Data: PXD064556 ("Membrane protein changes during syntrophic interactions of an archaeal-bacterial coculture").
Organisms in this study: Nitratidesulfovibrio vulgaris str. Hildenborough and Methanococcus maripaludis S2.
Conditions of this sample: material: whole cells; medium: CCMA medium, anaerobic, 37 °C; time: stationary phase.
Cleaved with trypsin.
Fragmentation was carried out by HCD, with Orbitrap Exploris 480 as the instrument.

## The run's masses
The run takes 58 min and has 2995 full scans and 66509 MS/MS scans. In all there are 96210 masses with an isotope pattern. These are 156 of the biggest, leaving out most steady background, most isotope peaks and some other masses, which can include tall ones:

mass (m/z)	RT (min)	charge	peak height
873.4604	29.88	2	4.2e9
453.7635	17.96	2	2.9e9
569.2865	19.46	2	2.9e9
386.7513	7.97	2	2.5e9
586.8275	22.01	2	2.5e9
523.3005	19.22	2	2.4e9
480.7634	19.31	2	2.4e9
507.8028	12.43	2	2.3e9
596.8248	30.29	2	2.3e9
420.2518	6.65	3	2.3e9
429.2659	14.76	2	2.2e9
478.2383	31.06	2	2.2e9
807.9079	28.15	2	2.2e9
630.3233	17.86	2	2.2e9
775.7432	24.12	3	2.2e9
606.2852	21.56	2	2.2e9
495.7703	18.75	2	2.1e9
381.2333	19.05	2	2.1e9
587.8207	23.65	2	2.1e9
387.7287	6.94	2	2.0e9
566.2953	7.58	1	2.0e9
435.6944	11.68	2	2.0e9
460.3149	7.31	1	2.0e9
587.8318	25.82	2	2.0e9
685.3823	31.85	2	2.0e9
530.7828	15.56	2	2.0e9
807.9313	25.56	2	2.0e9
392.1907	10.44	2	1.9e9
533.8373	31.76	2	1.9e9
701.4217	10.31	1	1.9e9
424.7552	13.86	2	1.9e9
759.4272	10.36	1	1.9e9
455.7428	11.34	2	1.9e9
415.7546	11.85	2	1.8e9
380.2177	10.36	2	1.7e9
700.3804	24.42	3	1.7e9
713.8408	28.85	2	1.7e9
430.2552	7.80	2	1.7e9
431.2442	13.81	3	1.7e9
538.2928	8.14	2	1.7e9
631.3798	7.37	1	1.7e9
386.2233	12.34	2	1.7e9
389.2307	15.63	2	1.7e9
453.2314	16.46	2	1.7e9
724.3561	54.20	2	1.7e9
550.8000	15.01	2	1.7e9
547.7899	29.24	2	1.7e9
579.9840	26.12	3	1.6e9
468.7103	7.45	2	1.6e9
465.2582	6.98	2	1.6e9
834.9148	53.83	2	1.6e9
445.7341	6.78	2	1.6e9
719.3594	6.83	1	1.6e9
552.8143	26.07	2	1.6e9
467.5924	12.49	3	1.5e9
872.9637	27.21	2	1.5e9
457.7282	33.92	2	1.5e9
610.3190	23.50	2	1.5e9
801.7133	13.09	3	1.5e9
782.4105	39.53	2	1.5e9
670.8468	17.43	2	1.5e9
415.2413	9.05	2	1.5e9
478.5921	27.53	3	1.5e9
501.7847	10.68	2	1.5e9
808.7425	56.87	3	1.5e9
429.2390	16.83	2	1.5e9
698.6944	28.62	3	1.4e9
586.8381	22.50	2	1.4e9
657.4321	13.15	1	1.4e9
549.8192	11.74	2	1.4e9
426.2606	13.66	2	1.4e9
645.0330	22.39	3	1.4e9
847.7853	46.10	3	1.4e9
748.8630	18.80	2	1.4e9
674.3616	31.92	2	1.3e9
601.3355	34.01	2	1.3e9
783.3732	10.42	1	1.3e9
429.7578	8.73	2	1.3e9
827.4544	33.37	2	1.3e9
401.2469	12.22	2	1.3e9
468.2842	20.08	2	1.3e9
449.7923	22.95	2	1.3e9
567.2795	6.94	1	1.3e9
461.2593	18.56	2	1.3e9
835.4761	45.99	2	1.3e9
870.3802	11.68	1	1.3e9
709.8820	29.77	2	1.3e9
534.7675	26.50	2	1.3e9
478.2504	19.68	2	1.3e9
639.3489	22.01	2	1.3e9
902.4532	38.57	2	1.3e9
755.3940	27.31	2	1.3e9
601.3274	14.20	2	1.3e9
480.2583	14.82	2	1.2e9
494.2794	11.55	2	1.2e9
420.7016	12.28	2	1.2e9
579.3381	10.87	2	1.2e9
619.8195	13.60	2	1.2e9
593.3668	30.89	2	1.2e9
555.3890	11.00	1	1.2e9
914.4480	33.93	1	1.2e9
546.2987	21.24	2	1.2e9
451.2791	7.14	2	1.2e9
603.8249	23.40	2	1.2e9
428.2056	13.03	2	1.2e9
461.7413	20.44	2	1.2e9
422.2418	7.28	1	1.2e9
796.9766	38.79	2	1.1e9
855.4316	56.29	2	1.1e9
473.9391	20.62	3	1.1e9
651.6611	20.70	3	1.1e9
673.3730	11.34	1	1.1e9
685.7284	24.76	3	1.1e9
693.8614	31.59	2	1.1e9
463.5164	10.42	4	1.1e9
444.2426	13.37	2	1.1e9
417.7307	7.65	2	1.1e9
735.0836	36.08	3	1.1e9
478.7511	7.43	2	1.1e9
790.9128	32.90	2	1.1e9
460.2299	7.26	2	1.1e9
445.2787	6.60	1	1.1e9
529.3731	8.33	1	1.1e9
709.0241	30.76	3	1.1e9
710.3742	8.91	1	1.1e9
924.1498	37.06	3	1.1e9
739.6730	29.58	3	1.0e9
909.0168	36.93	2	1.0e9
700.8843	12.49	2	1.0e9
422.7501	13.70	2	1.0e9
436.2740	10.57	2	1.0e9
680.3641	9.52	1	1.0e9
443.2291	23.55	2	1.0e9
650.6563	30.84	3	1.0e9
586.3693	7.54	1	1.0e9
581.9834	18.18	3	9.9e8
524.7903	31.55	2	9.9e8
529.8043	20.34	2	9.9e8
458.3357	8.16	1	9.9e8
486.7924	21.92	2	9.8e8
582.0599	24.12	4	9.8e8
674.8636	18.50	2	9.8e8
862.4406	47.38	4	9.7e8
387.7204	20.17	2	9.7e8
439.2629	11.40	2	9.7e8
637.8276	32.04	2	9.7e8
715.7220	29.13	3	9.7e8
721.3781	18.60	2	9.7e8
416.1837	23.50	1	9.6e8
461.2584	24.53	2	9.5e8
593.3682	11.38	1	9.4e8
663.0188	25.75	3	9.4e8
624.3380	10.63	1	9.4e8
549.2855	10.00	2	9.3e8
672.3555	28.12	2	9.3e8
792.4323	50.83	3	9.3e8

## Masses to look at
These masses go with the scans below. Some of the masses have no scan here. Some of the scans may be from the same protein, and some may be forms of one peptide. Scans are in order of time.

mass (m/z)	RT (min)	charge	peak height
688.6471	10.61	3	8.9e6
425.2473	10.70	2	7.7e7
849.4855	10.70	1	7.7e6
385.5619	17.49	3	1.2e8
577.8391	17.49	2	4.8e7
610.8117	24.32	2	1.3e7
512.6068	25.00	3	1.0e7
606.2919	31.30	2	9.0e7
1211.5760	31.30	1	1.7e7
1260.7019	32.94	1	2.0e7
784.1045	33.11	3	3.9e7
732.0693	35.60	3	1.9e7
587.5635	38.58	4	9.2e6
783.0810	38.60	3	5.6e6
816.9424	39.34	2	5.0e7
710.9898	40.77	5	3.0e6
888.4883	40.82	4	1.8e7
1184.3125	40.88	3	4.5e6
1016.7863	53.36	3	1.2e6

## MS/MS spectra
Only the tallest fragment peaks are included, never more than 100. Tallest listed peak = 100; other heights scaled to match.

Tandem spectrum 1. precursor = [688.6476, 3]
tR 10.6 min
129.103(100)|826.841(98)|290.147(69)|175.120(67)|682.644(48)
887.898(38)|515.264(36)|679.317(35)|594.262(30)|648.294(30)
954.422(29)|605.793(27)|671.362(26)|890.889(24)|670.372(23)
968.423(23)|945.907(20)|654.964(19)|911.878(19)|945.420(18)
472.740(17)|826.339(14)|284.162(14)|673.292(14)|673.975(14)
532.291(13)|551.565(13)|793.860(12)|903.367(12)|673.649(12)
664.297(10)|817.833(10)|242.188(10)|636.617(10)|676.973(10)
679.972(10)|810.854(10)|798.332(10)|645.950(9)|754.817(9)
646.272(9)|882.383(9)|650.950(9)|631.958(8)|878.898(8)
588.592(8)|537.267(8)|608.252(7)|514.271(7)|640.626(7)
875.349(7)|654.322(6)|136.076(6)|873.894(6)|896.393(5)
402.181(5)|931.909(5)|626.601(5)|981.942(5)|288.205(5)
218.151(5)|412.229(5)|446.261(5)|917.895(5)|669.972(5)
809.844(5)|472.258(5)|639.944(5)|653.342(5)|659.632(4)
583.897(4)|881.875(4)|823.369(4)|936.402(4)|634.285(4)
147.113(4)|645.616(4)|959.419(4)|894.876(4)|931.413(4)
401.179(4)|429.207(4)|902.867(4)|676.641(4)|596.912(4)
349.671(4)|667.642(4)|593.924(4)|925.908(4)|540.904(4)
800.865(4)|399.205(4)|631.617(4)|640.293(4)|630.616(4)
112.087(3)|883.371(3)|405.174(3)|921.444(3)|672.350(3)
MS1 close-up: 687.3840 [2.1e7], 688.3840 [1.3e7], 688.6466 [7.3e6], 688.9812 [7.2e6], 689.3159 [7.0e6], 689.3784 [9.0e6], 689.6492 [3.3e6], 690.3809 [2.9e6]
What it could be: no peptide assigned

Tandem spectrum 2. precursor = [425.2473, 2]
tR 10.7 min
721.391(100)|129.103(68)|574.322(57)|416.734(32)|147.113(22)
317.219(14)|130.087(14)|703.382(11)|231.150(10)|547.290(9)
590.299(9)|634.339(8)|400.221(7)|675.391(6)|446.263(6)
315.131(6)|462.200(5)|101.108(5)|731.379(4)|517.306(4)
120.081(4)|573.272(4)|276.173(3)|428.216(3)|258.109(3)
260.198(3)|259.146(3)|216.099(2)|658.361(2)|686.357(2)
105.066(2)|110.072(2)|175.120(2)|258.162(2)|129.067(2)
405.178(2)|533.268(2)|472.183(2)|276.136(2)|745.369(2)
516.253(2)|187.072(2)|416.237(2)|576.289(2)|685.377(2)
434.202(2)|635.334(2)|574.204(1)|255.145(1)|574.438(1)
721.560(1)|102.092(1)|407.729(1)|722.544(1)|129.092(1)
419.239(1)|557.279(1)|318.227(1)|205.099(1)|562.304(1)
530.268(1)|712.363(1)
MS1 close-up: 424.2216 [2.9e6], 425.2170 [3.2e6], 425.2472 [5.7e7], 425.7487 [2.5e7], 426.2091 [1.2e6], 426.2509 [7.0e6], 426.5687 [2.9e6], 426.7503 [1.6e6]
What it could be:
#1 KFGAEGIK 0.99
From: Small ribosomal subunit protein uS3 (rpsC, Q72CH4, Nitratidesulfovibrio vulgaris)
Identified fragments: 147.113 y1, 260.198 y2, 317.219 y3, 446.263 y4, 517.306 y5, 574.322 y6, 721.391 y7, 276.173 b2, 590.299 b6, 703.382 b7, 129.103 y1-H2O, 130.087 y1-NH3, 258.162 b2-H2O, 259.146 b2-NH3, 516.253 b5-NH3, 573.272 b6-NH3, 685.377 b7-H2O, 686.357 b7-NH3, 101.108 a1, 562.304 a6, 675.391 a7, 416.237 precursor-H2O 2+, 416.734 precursor-NH3 2+, 129.067 internal-GA, 187.072 internal-EG, 205.099 internal-FG, 258.109 internal-GAE, 276.136 internal-FGA, 315.131 internal-GAEG, 405.178 internal-FGAE, 120.081 imm(F)

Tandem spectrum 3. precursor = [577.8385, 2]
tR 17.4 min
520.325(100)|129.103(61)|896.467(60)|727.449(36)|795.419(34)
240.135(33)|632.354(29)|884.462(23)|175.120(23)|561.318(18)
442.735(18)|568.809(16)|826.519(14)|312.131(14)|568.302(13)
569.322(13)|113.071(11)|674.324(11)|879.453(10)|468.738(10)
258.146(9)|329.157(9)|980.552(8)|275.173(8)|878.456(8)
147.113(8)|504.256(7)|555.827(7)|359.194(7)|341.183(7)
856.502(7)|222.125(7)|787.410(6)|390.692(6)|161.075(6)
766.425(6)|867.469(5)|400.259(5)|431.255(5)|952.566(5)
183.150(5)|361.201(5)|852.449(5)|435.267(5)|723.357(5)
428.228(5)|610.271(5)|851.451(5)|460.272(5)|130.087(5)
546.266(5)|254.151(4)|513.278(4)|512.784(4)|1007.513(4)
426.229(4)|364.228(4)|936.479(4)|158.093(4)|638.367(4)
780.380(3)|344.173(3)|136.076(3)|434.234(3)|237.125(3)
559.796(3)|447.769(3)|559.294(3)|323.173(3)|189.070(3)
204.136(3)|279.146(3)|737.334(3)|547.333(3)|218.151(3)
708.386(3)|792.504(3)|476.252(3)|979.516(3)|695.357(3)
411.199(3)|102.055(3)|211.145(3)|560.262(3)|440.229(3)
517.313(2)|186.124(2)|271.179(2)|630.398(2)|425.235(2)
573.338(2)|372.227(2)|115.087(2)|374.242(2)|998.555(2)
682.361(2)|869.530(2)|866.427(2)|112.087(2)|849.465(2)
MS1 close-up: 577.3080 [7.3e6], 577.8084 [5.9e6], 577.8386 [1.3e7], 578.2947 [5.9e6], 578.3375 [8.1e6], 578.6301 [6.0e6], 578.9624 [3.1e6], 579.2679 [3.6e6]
What it could be:
#1 DGRVPLQTLR 0.99
From: Small ribosomal subunit protein uS3 (rpsC, Q72CH4, Nitratidesulfovibrio vulgaris)
Identified fragments: 175.120 y1, 517.313 y4, 630.398 y5, 727.449 y6, 364.228 y6 2+, 826.519 y7, 520.325 y9 2+, 329.157 b3, 428.228 b4, 638.367 b6, 766.425 b7, 867.469 b8, 434.234 b8 2+, 980.552 b9, 158.093 y1-NH3, 271.179 y2-NH3, 372.227 y3-NH3, 312.131 b3-NH3, 411.199 b4-NH3, 849.465 b8-H2O, 425.235 b8-H2O 2+, 952.566 a9, 569.322 precursor-NH3 2+, 112.087 imm(R-NH3)
Apparently also in the isolation window: EKTYATVWR (2+, m/z 577.31): 258.146 b2, 359.194 b3, 361.201 y2, 460.272 y3, 561.318 y4, 632.354 y5, 795.419 y6, 896.467 y7

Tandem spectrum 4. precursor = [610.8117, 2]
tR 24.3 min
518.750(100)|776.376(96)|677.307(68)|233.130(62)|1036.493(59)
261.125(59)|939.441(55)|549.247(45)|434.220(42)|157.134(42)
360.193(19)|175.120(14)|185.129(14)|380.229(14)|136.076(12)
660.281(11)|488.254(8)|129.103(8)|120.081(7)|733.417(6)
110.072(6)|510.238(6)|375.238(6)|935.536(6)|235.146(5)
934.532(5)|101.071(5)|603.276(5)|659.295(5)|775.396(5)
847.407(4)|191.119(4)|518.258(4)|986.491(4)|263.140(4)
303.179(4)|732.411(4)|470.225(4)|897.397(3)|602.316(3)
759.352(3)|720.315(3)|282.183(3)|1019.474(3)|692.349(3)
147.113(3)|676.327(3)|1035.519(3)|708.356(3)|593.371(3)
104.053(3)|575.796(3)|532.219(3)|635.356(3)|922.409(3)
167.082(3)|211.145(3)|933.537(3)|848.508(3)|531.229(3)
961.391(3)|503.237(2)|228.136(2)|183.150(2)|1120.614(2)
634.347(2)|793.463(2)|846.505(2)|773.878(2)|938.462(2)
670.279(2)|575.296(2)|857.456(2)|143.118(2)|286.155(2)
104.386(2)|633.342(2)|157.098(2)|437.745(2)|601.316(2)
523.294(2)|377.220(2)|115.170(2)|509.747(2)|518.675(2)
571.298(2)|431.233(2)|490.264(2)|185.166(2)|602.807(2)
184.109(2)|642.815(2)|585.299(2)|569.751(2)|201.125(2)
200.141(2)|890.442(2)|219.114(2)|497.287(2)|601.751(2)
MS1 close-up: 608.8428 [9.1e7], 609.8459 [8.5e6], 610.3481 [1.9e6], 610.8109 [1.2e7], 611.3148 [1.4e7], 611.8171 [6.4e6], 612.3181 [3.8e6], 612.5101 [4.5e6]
What it could be: none found

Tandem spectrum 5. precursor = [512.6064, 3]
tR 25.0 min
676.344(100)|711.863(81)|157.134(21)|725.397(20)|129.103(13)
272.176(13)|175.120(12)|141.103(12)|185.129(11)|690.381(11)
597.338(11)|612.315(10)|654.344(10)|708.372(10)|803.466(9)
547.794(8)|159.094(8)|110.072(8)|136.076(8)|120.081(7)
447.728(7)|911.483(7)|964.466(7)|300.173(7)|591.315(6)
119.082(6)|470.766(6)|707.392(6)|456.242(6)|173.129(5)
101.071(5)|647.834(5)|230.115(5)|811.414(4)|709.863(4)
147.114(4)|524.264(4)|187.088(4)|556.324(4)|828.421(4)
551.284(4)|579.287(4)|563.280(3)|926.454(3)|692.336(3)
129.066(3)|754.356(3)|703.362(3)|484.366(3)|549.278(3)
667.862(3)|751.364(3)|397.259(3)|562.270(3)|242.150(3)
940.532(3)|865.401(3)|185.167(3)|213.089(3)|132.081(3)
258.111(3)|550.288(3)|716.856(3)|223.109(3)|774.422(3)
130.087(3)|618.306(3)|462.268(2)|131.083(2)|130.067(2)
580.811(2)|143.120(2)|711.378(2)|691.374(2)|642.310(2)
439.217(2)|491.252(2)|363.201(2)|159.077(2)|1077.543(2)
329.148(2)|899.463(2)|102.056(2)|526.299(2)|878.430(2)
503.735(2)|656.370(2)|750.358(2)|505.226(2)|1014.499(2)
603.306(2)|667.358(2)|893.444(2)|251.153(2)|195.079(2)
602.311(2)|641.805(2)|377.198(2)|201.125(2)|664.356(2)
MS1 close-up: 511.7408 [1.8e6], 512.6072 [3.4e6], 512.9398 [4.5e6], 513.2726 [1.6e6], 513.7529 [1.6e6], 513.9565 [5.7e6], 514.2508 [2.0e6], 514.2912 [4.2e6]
What it could be:
#1 LAGAEIARTEWYR 0.99
From: Small ribosomal subunit protein uS3 (rpsC, Q72CH4, Nitratidesulfovibrio vulgaris)
Identified fragments: 175.120 y1, 524.264 y3, 754.356 y5, 491.252 y7 2+, 547.794 y8 2+, 612.315 y9 2+, 647.834 y10 2+, 676.344 y11 2+, 711.863 y12 2+, 185.129 b2, 242.150 b3, 964.466 y7-NH3, 1077.543 y8-NH3, 603.306 y9-H2O 2+, 157.134 a2, 101.071 internal-AG-CO, 129.066 internal-AG, 258.111 internal-GAE, 329.148 internal-AGAE, 102.056 imm(E), 136.076 imm(Y), 159.094 imm(W)
Apparently also in the isolation window: TQFGYHLVEVTSR (3+, m/z 512.93): 230.115 b2, 363.201 y3, 462.268 y4, 591.315 y5, 690.381 y6, 803.466 y7, 940.532 y8

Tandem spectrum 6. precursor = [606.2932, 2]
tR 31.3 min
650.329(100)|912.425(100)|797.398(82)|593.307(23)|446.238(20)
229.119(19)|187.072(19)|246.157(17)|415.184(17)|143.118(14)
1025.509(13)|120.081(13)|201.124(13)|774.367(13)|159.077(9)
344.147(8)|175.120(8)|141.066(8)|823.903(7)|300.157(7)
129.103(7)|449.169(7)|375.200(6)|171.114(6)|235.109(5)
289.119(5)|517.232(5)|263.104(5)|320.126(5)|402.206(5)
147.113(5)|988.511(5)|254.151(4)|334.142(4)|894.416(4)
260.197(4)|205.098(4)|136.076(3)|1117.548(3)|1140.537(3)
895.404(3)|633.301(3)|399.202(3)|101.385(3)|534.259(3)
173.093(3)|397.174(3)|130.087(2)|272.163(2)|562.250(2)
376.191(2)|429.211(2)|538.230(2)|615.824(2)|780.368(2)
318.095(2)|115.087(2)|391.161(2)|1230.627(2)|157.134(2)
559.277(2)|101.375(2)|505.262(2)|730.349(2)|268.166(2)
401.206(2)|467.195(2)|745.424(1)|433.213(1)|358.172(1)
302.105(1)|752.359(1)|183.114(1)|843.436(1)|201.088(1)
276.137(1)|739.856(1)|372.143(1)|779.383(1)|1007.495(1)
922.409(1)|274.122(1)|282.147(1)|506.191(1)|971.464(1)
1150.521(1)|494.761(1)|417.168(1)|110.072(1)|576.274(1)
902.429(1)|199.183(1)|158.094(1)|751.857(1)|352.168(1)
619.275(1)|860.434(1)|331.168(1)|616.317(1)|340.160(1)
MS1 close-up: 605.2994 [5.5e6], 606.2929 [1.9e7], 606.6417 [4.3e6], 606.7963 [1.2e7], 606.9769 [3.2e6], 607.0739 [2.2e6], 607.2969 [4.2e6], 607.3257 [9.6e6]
What it could be:
#1 ADIDFGFAEAR 0.99
From: Small ribosomal subunit protein uS3 (rpsC, Q72CH4, Nitratidesulfovibrio vulgaris)
Identified fragments: 175.120 y1, 246.157 y2, 375.200 y3, 446.238 y4, 593.307 y5, 650.329 y6, 797.398 y7, 399.202 y7 2+, 912.425 y8, 1025.509 y9, 1140.537 y10, 187.072 b2, 300.157 b3, 415.184 b4, 562.250 b5, 619.275 b6, 158.094 y1-NH3, 358.172 y3-NH3, 429.211 y4-NH3, 633.301 y6-NH3, 779.383 y7-H2O, 780.368 y7-NH3, 894.416 y8-H2O, 895.404 y8-NH3, 1007.495 y9-H2O, 282.147 b3-H2O, 397.174 b4-H2O, 159.077 a2, 272.163 a3, 534.259 a5, 173.093 internal-AE-CO, 201.088 internal-AE, 201.124 internal-DI-CO, 205.098 internal-FG, 229.119 internal-DI, 235.109 internal-DF-CO, 263.104 internal-DF, 276.137 internal-GFA, 320.126 internal-DFG, 344.147 internal-DID, 352.168 internal-FGF, 376.191 internal-IDF, 433.213 internal-IDFG, 467.195 internal-DFGF, 120.081 imm(F)

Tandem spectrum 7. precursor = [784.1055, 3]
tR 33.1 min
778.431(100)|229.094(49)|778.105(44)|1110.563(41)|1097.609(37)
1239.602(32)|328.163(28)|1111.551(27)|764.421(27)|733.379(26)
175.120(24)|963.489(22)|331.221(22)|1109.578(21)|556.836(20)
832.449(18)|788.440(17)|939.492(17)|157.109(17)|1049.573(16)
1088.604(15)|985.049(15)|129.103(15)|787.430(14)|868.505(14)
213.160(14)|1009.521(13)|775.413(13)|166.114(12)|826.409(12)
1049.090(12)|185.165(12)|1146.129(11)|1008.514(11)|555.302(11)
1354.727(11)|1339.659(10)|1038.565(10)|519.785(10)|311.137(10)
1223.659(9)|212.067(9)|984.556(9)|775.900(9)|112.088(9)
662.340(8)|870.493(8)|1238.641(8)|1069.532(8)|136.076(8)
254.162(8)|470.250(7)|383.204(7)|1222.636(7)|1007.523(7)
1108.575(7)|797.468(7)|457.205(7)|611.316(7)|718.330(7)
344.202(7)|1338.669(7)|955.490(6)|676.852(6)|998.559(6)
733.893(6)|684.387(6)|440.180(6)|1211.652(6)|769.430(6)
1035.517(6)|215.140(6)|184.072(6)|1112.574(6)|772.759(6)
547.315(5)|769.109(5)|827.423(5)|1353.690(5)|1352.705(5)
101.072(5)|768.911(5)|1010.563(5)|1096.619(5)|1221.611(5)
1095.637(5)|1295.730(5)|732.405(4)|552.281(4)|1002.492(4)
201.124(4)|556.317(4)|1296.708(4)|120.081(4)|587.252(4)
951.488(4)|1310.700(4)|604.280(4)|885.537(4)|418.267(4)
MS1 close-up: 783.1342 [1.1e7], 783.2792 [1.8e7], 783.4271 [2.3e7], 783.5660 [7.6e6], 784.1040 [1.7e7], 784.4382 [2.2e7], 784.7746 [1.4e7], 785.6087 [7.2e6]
What it could be:
#1 RPEVESQLVAENIALQLERR 0.99
From: Small ribosomal subunit protein uS3 (rpsC, Q72CH4, Nitratidesulfovibrio vulgaris)
Identified fragments: 175.120 y1, 331.221 y2, 166.114 y2 2+, 885.537 y7, 556.836 y9 2+, 870.493 y15 2+, 984.556 y17 2+, 1097.609 y19 2+, 254.162 b2, 383.204 b3, 611.316 b5, 826.409 b7, 939.492 b8, 470.250 b8 2+, 1038.565 b9, 519.785 b9 2+, 555.302 b10 2+, 1238.641 b11, 1352.705 b12, 676.852 b12 2+, 733.379 b13 2+, 768.911 b14 2+, 1088.604 b19 2+, 157.109 y1-H2O, 556.317 y4-NH3, 684.387 y5-NH3, 797.468 y6-NH3, 868.505 y7-NH3, 1095.637 y9-NH3, 1295.730 y11-NH3, 1221.611 b11-NH3, 1010.563 a9, 778.105 precursor-H2O 3+, 778.431 precursor-NH3 3+, 185.165 internal-LV-CO, 213.160 internal-LV, 101.072 imm(Q), 112.088 imm(R-NH3)
Apparently also in the isolation window: NNVEFMVADEASLK (2+, m/z 783.89): 229.094 b2, 328.163 b3, 418.267 y4, 457.205 b4, 547.315 y5, 662.340 y6, 832.449 y8, 963.489 y9, 1239.602 y11, 1338.669 y12

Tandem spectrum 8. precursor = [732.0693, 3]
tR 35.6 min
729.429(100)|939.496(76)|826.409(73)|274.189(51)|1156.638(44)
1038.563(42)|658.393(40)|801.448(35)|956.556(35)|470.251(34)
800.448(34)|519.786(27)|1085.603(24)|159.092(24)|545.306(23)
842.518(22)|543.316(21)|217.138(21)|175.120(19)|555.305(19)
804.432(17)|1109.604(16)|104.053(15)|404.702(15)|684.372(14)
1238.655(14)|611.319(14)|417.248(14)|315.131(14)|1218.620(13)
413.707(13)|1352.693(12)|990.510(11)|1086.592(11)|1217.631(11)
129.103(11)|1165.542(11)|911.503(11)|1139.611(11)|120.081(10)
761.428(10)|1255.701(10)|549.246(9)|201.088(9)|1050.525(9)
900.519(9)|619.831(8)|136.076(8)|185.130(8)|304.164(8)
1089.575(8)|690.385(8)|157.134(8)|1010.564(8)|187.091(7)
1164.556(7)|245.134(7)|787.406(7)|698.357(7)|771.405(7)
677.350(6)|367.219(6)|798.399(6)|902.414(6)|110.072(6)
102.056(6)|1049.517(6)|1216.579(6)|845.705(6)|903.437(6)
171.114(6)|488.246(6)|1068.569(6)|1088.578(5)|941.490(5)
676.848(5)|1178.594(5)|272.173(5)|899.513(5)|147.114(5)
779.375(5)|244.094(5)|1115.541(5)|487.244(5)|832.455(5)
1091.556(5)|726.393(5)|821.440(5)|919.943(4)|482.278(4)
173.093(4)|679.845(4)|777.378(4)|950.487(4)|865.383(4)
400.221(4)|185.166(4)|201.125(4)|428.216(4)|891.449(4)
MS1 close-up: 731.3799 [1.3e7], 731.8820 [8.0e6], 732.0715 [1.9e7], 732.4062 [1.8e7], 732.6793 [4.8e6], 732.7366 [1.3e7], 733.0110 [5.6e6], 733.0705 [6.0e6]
Against scan 7, the neutral mass is about 156.11 Da lighter. Shared peaks include that scan's b8 2+, b9, b9 2+, b10 2+, b11, b12, b12 2+ and y1. Shifted by that mass: scan 7's y7 to 729.429 (y6 here).
What it could be:
#1 RPEVESQLVAENIALQLER 0.99
From: Small ribosomal subunit protein uS3 (rpsC, Q72CH4, Nitratidesulfovibrio vulgaris)
Identified fragments: 175.120 y1, 304.164 y2, 417.248 y3, 545.306 y4, 658.393 y5, 729.429 y6, 842.518 y7, 956.556 y8, 1085.603 y9, 1156.638 y10, 1255.701 y11, 482.278 b4, 611.319 b5, 698.357 b6, 826.409 b7, 413.707 b7 2+, 939.496 b8, 470.251 b8 2+, 1038.563 b9, 519.786 b9 2+, 1109.604 b10, 555.305 b10 2+, 1238.655 b11, 619.831 b11 2+, 1352.693 b12, 676.848 b12 2+, 400.221 y3-NH3, 1068.569 y9-NH3, 1139.611 y10-NH3, 404.702 b7-H2O 2+, 911.503 a8, 1010.564 a9, 726.393 precursor-NH3 3+, 157.134 internal-IA-CO, 171.114 internal-VA, 173.093 internal-AE-CO, 185.130 internal-IA, 201.088 internal-AE, 244.094 internal-EN, 315.131 internal-AEN, 428.216 internal-AENI, 102.056 imm(E), 677.350 b12 2+ 13C
Apparently also in the isolation window: IEKYNIIAASTWNFPAVEK (3+, m/z 732.06): 147.114 y1, 543.316 y5, 690.385 y6, 761.428 b6, 804.432 y7, 990.510 y8, 1091.556 y9, 1178.594 y10

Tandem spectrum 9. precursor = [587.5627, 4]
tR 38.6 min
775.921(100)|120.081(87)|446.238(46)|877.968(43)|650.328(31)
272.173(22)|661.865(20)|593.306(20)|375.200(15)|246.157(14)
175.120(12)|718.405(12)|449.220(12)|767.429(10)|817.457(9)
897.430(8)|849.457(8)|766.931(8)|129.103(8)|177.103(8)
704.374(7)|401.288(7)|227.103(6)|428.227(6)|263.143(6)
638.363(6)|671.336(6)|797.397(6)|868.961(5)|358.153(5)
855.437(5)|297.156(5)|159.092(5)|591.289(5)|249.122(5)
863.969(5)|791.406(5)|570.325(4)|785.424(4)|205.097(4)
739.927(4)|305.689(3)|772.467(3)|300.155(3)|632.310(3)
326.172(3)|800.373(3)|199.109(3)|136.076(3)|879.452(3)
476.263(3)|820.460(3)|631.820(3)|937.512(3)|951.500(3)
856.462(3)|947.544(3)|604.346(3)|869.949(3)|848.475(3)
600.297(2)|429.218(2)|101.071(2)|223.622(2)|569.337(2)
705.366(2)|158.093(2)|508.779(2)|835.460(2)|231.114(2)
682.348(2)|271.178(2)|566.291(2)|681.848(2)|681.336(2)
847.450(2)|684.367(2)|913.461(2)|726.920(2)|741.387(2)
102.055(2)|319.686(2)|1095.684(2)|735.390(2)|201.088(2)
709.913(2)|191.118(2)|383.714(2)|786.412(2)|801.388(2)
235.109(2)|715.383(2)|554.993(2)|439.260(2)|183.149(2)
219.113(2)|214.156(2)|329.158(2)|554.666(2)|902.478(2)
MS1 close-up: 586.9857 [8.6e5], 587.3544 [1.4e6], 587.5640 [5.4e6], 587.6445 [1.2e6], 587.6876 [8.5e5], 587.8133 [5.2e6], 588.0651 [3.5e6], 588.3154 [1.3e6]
Against scan 6, this peptide measures about 1135.65 Da heavier. Recurring here: scan 6's y1, y2, y3, y4, y5, y6 and y7.
What it could be:
#1 DGRVPLQTLRADIDFGFAEAR 0.99
From: Small ribosomal subunit protein uS3 (rpsC, Q72CH4, Nitratidesulfovibrio vulgaris)
Identified fragments: 175.120 y1, 246.157 y2, 375.200 y3, 446.238 y4, 223.622 y4 2+, 593.306 y5, 297.156 y5 2+, 650.328 y6, 797.397 y7, 791.406 y14 2+, 855.437 y15 2+, 329.158 b3, 428.227 b4, 263.143 b5 2+, 638.363 b6, 319.686 b6 2+, 383.714 b7 2+, 604.346 b11 2+, 661.865 b12 2+, 718.405 b13 2+, 775.921 b14 2+, 849.457 b15 2+, 877.968 b16 2+, 951.500 b17 2+, 158.093 y1-NH3, 868.961 b16-H2O 2+, 177.103 internal-FG-CO, 191.118 internal-FA-CO, 201.088 internal-AE, 205.097 internal-FG, 219.113 internal-FA, 300.155 internal-ADI, 101.071 imm(Q), 102.055 imm(E), 120.081 imm(F)

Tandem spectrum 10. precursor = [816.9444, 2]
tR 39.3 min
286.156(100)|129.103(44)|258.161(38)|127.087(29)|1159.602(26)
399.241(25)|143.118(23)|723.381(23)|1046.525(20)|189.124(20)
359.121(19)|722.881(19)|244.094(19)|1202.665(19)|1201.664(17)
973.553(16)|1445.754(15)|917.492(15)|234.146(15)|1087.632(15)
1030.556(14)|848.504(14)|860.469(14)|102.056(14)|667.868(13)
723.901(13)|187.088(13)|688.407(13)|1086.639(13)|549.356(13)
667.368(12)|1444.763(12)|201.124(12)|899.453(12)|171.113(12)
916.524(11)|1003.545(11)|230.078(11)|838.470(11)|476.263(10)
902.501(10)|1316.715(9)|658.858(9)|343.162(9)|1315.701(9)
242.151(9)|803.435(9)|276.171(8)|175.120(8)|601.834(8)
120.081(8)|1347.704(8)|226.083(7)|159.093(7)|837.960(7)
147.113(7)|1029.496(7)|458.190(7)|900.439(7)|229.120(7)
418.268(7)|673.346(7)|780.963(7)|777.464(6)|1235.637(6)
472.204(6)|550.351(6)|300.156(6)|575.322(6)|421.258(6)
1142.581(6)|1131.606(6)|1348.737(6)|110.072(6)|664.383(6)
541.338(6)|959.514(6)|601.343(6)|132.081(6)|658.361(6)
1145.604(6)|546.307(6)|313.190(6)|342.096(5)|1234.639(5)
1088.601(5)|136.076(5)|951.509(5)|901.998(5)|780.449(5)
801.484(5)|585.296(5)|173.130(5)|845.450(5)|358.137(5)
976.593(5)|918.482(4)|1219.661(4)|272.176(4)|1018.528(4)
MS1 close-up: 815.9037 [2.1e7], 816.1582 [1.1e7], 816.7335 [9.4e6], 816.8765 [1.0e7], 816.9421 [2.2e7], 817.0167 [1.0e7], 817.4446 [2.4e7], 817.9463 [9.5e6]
What it could be:
#1 VWIFKGELLDNEVA 0.99
From: Small ribosomal subunit protein uS3 (rpsC, Q72CH4, Nitratidesulfovibrio vulgaris)
Identified fragments: 189.124 y2, 1234.639 y11, 1347.704 y12, 286.156 b2, 399.241 b3, 546.307 b4, 860.469 b7, 973.553 b8, 1086.639 b9, 1201.664 b10, 601.343 b10 2+, 1315.701 b11, 658.361 b11 2+, 1444.763 b12, 722.881 b12 2+, 171.113 y2-H2O, 300.156 y3-H2O, 258.161 a2, 343.162 internal-LDN, 359.121 internal-DNE, 458.190 internal-DNEV, 472.204 internal-LDNE, 102.056 imm(E), 120.081 imm(F), 159.093 imm(W), 723.381 b12 2+ 13C, 1202.665 b10 13C, 1235.637 y11 13C, 1316.715 b11 13C, 1445.754 b12 13C

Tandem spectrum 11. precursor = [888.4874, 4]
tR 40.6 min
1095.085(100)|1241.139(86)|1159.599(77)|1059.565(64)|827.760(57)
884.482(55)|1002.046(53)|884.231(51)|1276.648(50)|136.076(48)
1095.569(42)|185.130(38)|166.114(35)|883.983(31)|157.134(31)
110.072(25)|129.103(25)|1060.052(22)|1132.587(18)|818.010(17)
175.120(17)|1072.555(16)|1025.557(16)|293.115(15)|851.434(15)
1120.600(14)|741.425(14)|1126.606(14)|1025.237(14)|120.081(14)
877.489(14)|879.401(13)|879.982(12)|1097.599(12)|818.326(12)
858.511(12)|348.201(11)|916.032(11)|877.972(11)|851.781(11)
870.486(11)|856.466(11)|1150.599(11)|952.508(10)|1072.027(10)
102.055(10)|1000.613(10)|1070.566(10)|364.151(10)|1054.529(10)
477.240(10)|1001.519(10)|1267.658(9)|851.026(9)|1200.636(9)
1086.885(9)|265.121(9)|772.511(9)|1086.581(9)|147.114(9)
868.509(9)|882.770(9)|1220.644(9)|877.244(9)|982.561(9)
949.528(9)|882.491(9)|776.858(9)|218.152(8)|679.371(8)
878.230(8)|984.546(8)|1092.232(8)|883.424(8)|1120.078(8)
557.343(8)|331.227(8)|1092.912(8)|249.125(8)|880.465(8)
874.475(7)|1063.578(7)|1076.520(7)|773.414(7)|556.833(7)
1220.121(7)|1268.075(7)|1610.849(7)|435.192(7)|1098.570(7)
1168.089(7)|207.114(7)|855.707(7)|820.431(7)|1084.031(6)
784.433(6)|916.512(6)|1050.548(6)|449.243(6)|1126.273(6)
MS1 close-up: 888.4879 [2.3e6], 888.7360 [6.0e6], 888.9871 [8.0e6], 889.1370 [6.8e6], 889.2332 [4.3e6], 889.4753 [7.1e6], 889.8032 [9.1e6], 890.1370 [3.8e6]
Against scan 7, this peptide measures about 1200.63 Da heavier. Shared peaks include that scan's y1, y2 2+, y9 2+, y15 2+, y17 2+ and y19 2+. Shifted by that mass, divided by the ion's charge: scan 7's b8 2+ to 1070.566 (b18 2+ here), b9 2+ to 1120.078 (b19 2+ here).
What it could be:
#1 EFAIEVNEIRRPEVESQLVAENIALQLERR 0.90
From: Small ribosomal subunit protein uS3 (rpsC, Q72CH4, Nitratidesulfovibrio vulgaris)
Identified fragments: 175.120 y1, 166.114 y2 2+, 556.833 y9 2+, 870.486 y15 2+, 984.546 y17 2+, 1097.599 y19 2+, 679.371 b11 2+, 1070.566 b18 2+, 1120.078 b19 2+, 1220.121 b21 2+, 851.781 b22 3+, 1610.849 b28 2+, 1126.273 b29 3+, 868.509 y7-NH3, 102.055 a1, 249.125 a2, 883.983 precursor-H2O 4+, 884.231 precursor-NH3 4+, 120.081 imm(F), 884.482 precursor-NH3 4+ 13C, 1126.606 b29 3+ 13C

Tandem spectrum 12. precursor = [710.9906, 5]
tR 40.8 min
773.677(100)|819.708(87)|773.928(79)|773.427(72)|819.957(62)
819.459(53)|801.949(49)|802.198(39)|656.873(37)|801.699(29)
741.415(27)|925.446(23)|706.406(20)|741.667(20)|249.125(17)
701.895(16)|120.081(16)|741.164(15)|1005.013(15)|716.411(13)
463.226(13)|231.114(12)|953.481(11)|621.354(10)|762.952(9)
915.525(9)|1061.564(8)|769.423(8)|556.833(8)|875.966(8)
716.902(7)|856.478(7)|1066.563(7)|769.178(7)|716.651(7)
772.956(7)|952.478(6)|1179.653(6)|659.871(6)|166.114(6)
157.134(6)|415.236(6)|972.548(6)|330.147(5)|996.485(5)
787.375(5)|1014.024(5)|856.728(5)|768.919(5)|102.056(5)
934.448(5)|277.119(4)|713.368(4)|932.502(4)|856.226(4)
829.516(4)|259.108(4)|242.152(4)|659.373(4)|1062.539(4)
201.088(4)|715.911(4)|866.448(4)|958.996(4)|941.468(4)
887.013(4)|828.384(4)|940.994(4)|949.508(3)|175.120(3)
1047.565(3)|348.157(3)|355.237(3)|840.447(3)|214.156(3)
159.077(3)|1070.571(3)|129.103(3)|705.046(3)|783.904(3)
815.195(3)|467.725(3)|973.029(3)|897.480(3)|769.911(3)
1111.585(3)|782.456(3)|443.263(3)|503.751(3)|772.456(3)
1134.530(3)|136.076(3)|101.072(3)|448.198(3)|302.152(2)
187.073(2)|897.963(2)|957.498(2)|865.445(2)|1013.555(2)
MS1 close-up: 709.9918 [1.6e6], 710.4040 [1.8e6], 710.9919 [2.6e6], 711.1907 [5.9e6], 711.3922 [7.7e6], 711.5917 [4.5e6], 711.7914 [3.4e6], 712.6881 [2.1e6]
Same neutral mass as scan 11, at another charge and at about the same time. Shared peaks include that scan's b18 2+, y1, y2 2+ and y9 2+.
What it could be:
#1 EFAIEVNEIRRPEVESQLVAENIALQLERR 0.90
From: Small ribosomal subunit protein uS3 (rpsC, Q72CH4, Nitratidesulfovibrio vulgaris)
Identified fragments: 175.120 y1, 166.114 y2 2+, 443.263 y7 2+, 556.833 y9 2+, 621.354 y10 2+, 656.873 y11 2+, 706.406 y12 2+, 762.952 y13 2+, 277.119 b2, 348.157 b3, 1014.024 b17 2+, 1070.571 b18 2+, 259.108 b2-H2O, 330.147 b3-H2O, 783.904 b13-NH3 2+, 897.480 b15-H2O 2+, 897.963 b15-NH3 2+, 940.994 b16-H2O 2+, 941.468 b16-NH3 2+, 1005.013 b17-H2O 2+, 1061.564 b18-H2O 2+, 1111.585 b19-NH3 2+, 102.056 a1, 249.125 a2, 101.072 imm(Q), 120.081 imm(F)
Apparently also in the isolation window: FHYPELFAEAPDYFEVR (3+, m/z 710.68): 448.198 b3, 713.368 y5, 925.446 y7, 934.448 b7, 996.485 y8, 1134.530 b9

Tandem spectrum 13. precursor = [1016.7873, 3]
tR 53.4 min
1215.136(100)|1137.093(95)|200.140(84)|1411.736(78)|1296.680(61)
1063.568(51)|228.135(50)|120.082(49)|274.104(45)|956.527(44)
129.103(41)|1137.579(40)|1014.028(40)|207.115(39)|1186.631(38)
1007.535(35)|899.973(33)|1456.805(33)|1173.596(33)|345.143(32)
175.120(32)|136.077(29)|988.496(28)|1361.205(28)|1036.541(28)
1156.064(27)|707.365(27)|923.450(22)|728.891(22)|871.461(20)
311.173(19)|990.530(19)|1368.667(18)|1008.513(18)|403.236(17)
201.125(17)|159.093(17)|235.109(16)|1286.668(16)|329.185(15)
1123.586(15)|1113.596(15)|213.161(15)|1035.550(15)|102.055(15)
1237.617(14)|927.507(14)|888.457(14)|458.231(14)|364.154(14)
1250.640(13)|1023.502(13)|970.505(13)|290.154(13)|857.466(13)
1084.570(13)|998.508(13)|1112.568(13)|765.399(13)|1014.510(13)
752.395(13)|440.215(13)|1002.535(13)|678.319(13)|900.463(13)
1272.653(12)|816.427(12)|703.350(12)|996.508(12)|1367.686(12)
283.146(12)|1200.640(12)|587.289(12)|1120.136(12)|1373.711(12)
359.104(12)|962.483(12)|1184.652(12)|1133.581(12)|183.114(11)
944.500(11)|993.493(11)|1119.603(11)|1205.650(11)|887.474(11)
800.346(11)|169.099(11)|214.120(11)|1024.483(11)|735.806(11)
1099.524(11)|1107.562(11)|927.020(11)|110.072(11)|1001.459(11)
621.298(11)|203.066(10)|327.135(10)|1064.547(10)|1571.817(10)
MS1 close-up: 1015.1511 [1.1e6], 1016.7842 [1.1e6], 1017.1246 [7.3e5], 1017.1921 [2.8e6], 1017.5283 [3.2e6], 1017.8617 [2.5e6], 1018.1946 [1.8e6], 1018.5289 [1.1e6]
What it could be: no peptide assigned

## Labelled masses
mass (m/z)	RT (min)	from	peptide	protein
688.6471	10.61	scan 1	no label	-
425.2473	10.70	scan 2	KFGAEGIK	rpsC
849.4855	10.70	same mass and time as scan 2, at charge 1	KFGAEGIK	rpsC
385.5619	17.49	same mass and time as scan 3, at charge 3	DGRVPLQTLR	rpsC
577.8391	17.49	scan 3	DGRVPLQTLR	rpsC
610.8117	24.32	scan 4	no label	-
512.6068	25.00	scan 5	LAGAEIARTEWYR	rpsC
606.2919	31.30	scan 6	ADIDFGFAEAR	rpsC
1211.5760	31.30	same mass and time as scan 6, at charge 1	ADIDFGFAEAR	rpsC
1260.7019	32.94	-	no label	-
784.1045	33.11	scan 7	RPEVESQLVAENIALQLERR	rpsC
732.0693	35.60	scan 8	RPEVESQLVAENIALQLER	rpsC
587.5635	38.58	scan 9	DGRVPLQTLRADIDFGFAEAR	rpsC
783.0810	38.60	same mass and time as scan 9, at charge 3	DGRVPLQTLRADIDFGFAEAR	rpsC
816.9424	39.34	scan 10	VWIFKGELLDNEVA	rpsC
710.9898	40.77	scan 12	EFAIEVNEIRRPEVESQLVAENIALQLERR	rpsC
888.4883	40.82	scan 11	EFAIEVNEIRRPEVESQLVAENIALQLERR	rpsC
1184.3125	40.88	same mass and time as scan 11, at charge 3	EFAIEVNEIRRPEVESQLVAENIALQLERR	rpsC
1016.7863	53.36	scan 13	no label	-

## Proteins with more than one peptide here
- Scans 2, 3, 5, 6, 7, 8, 9, 10, 11 and 12: 9 peptides of Small ribosomal subunit protein uS3 (rpsC, Q72CH4, Nitratidesulfovibrio vulgaris). These scans cover residues 97-126, 142-149, 156-189 and 199-212 of its 212 residues.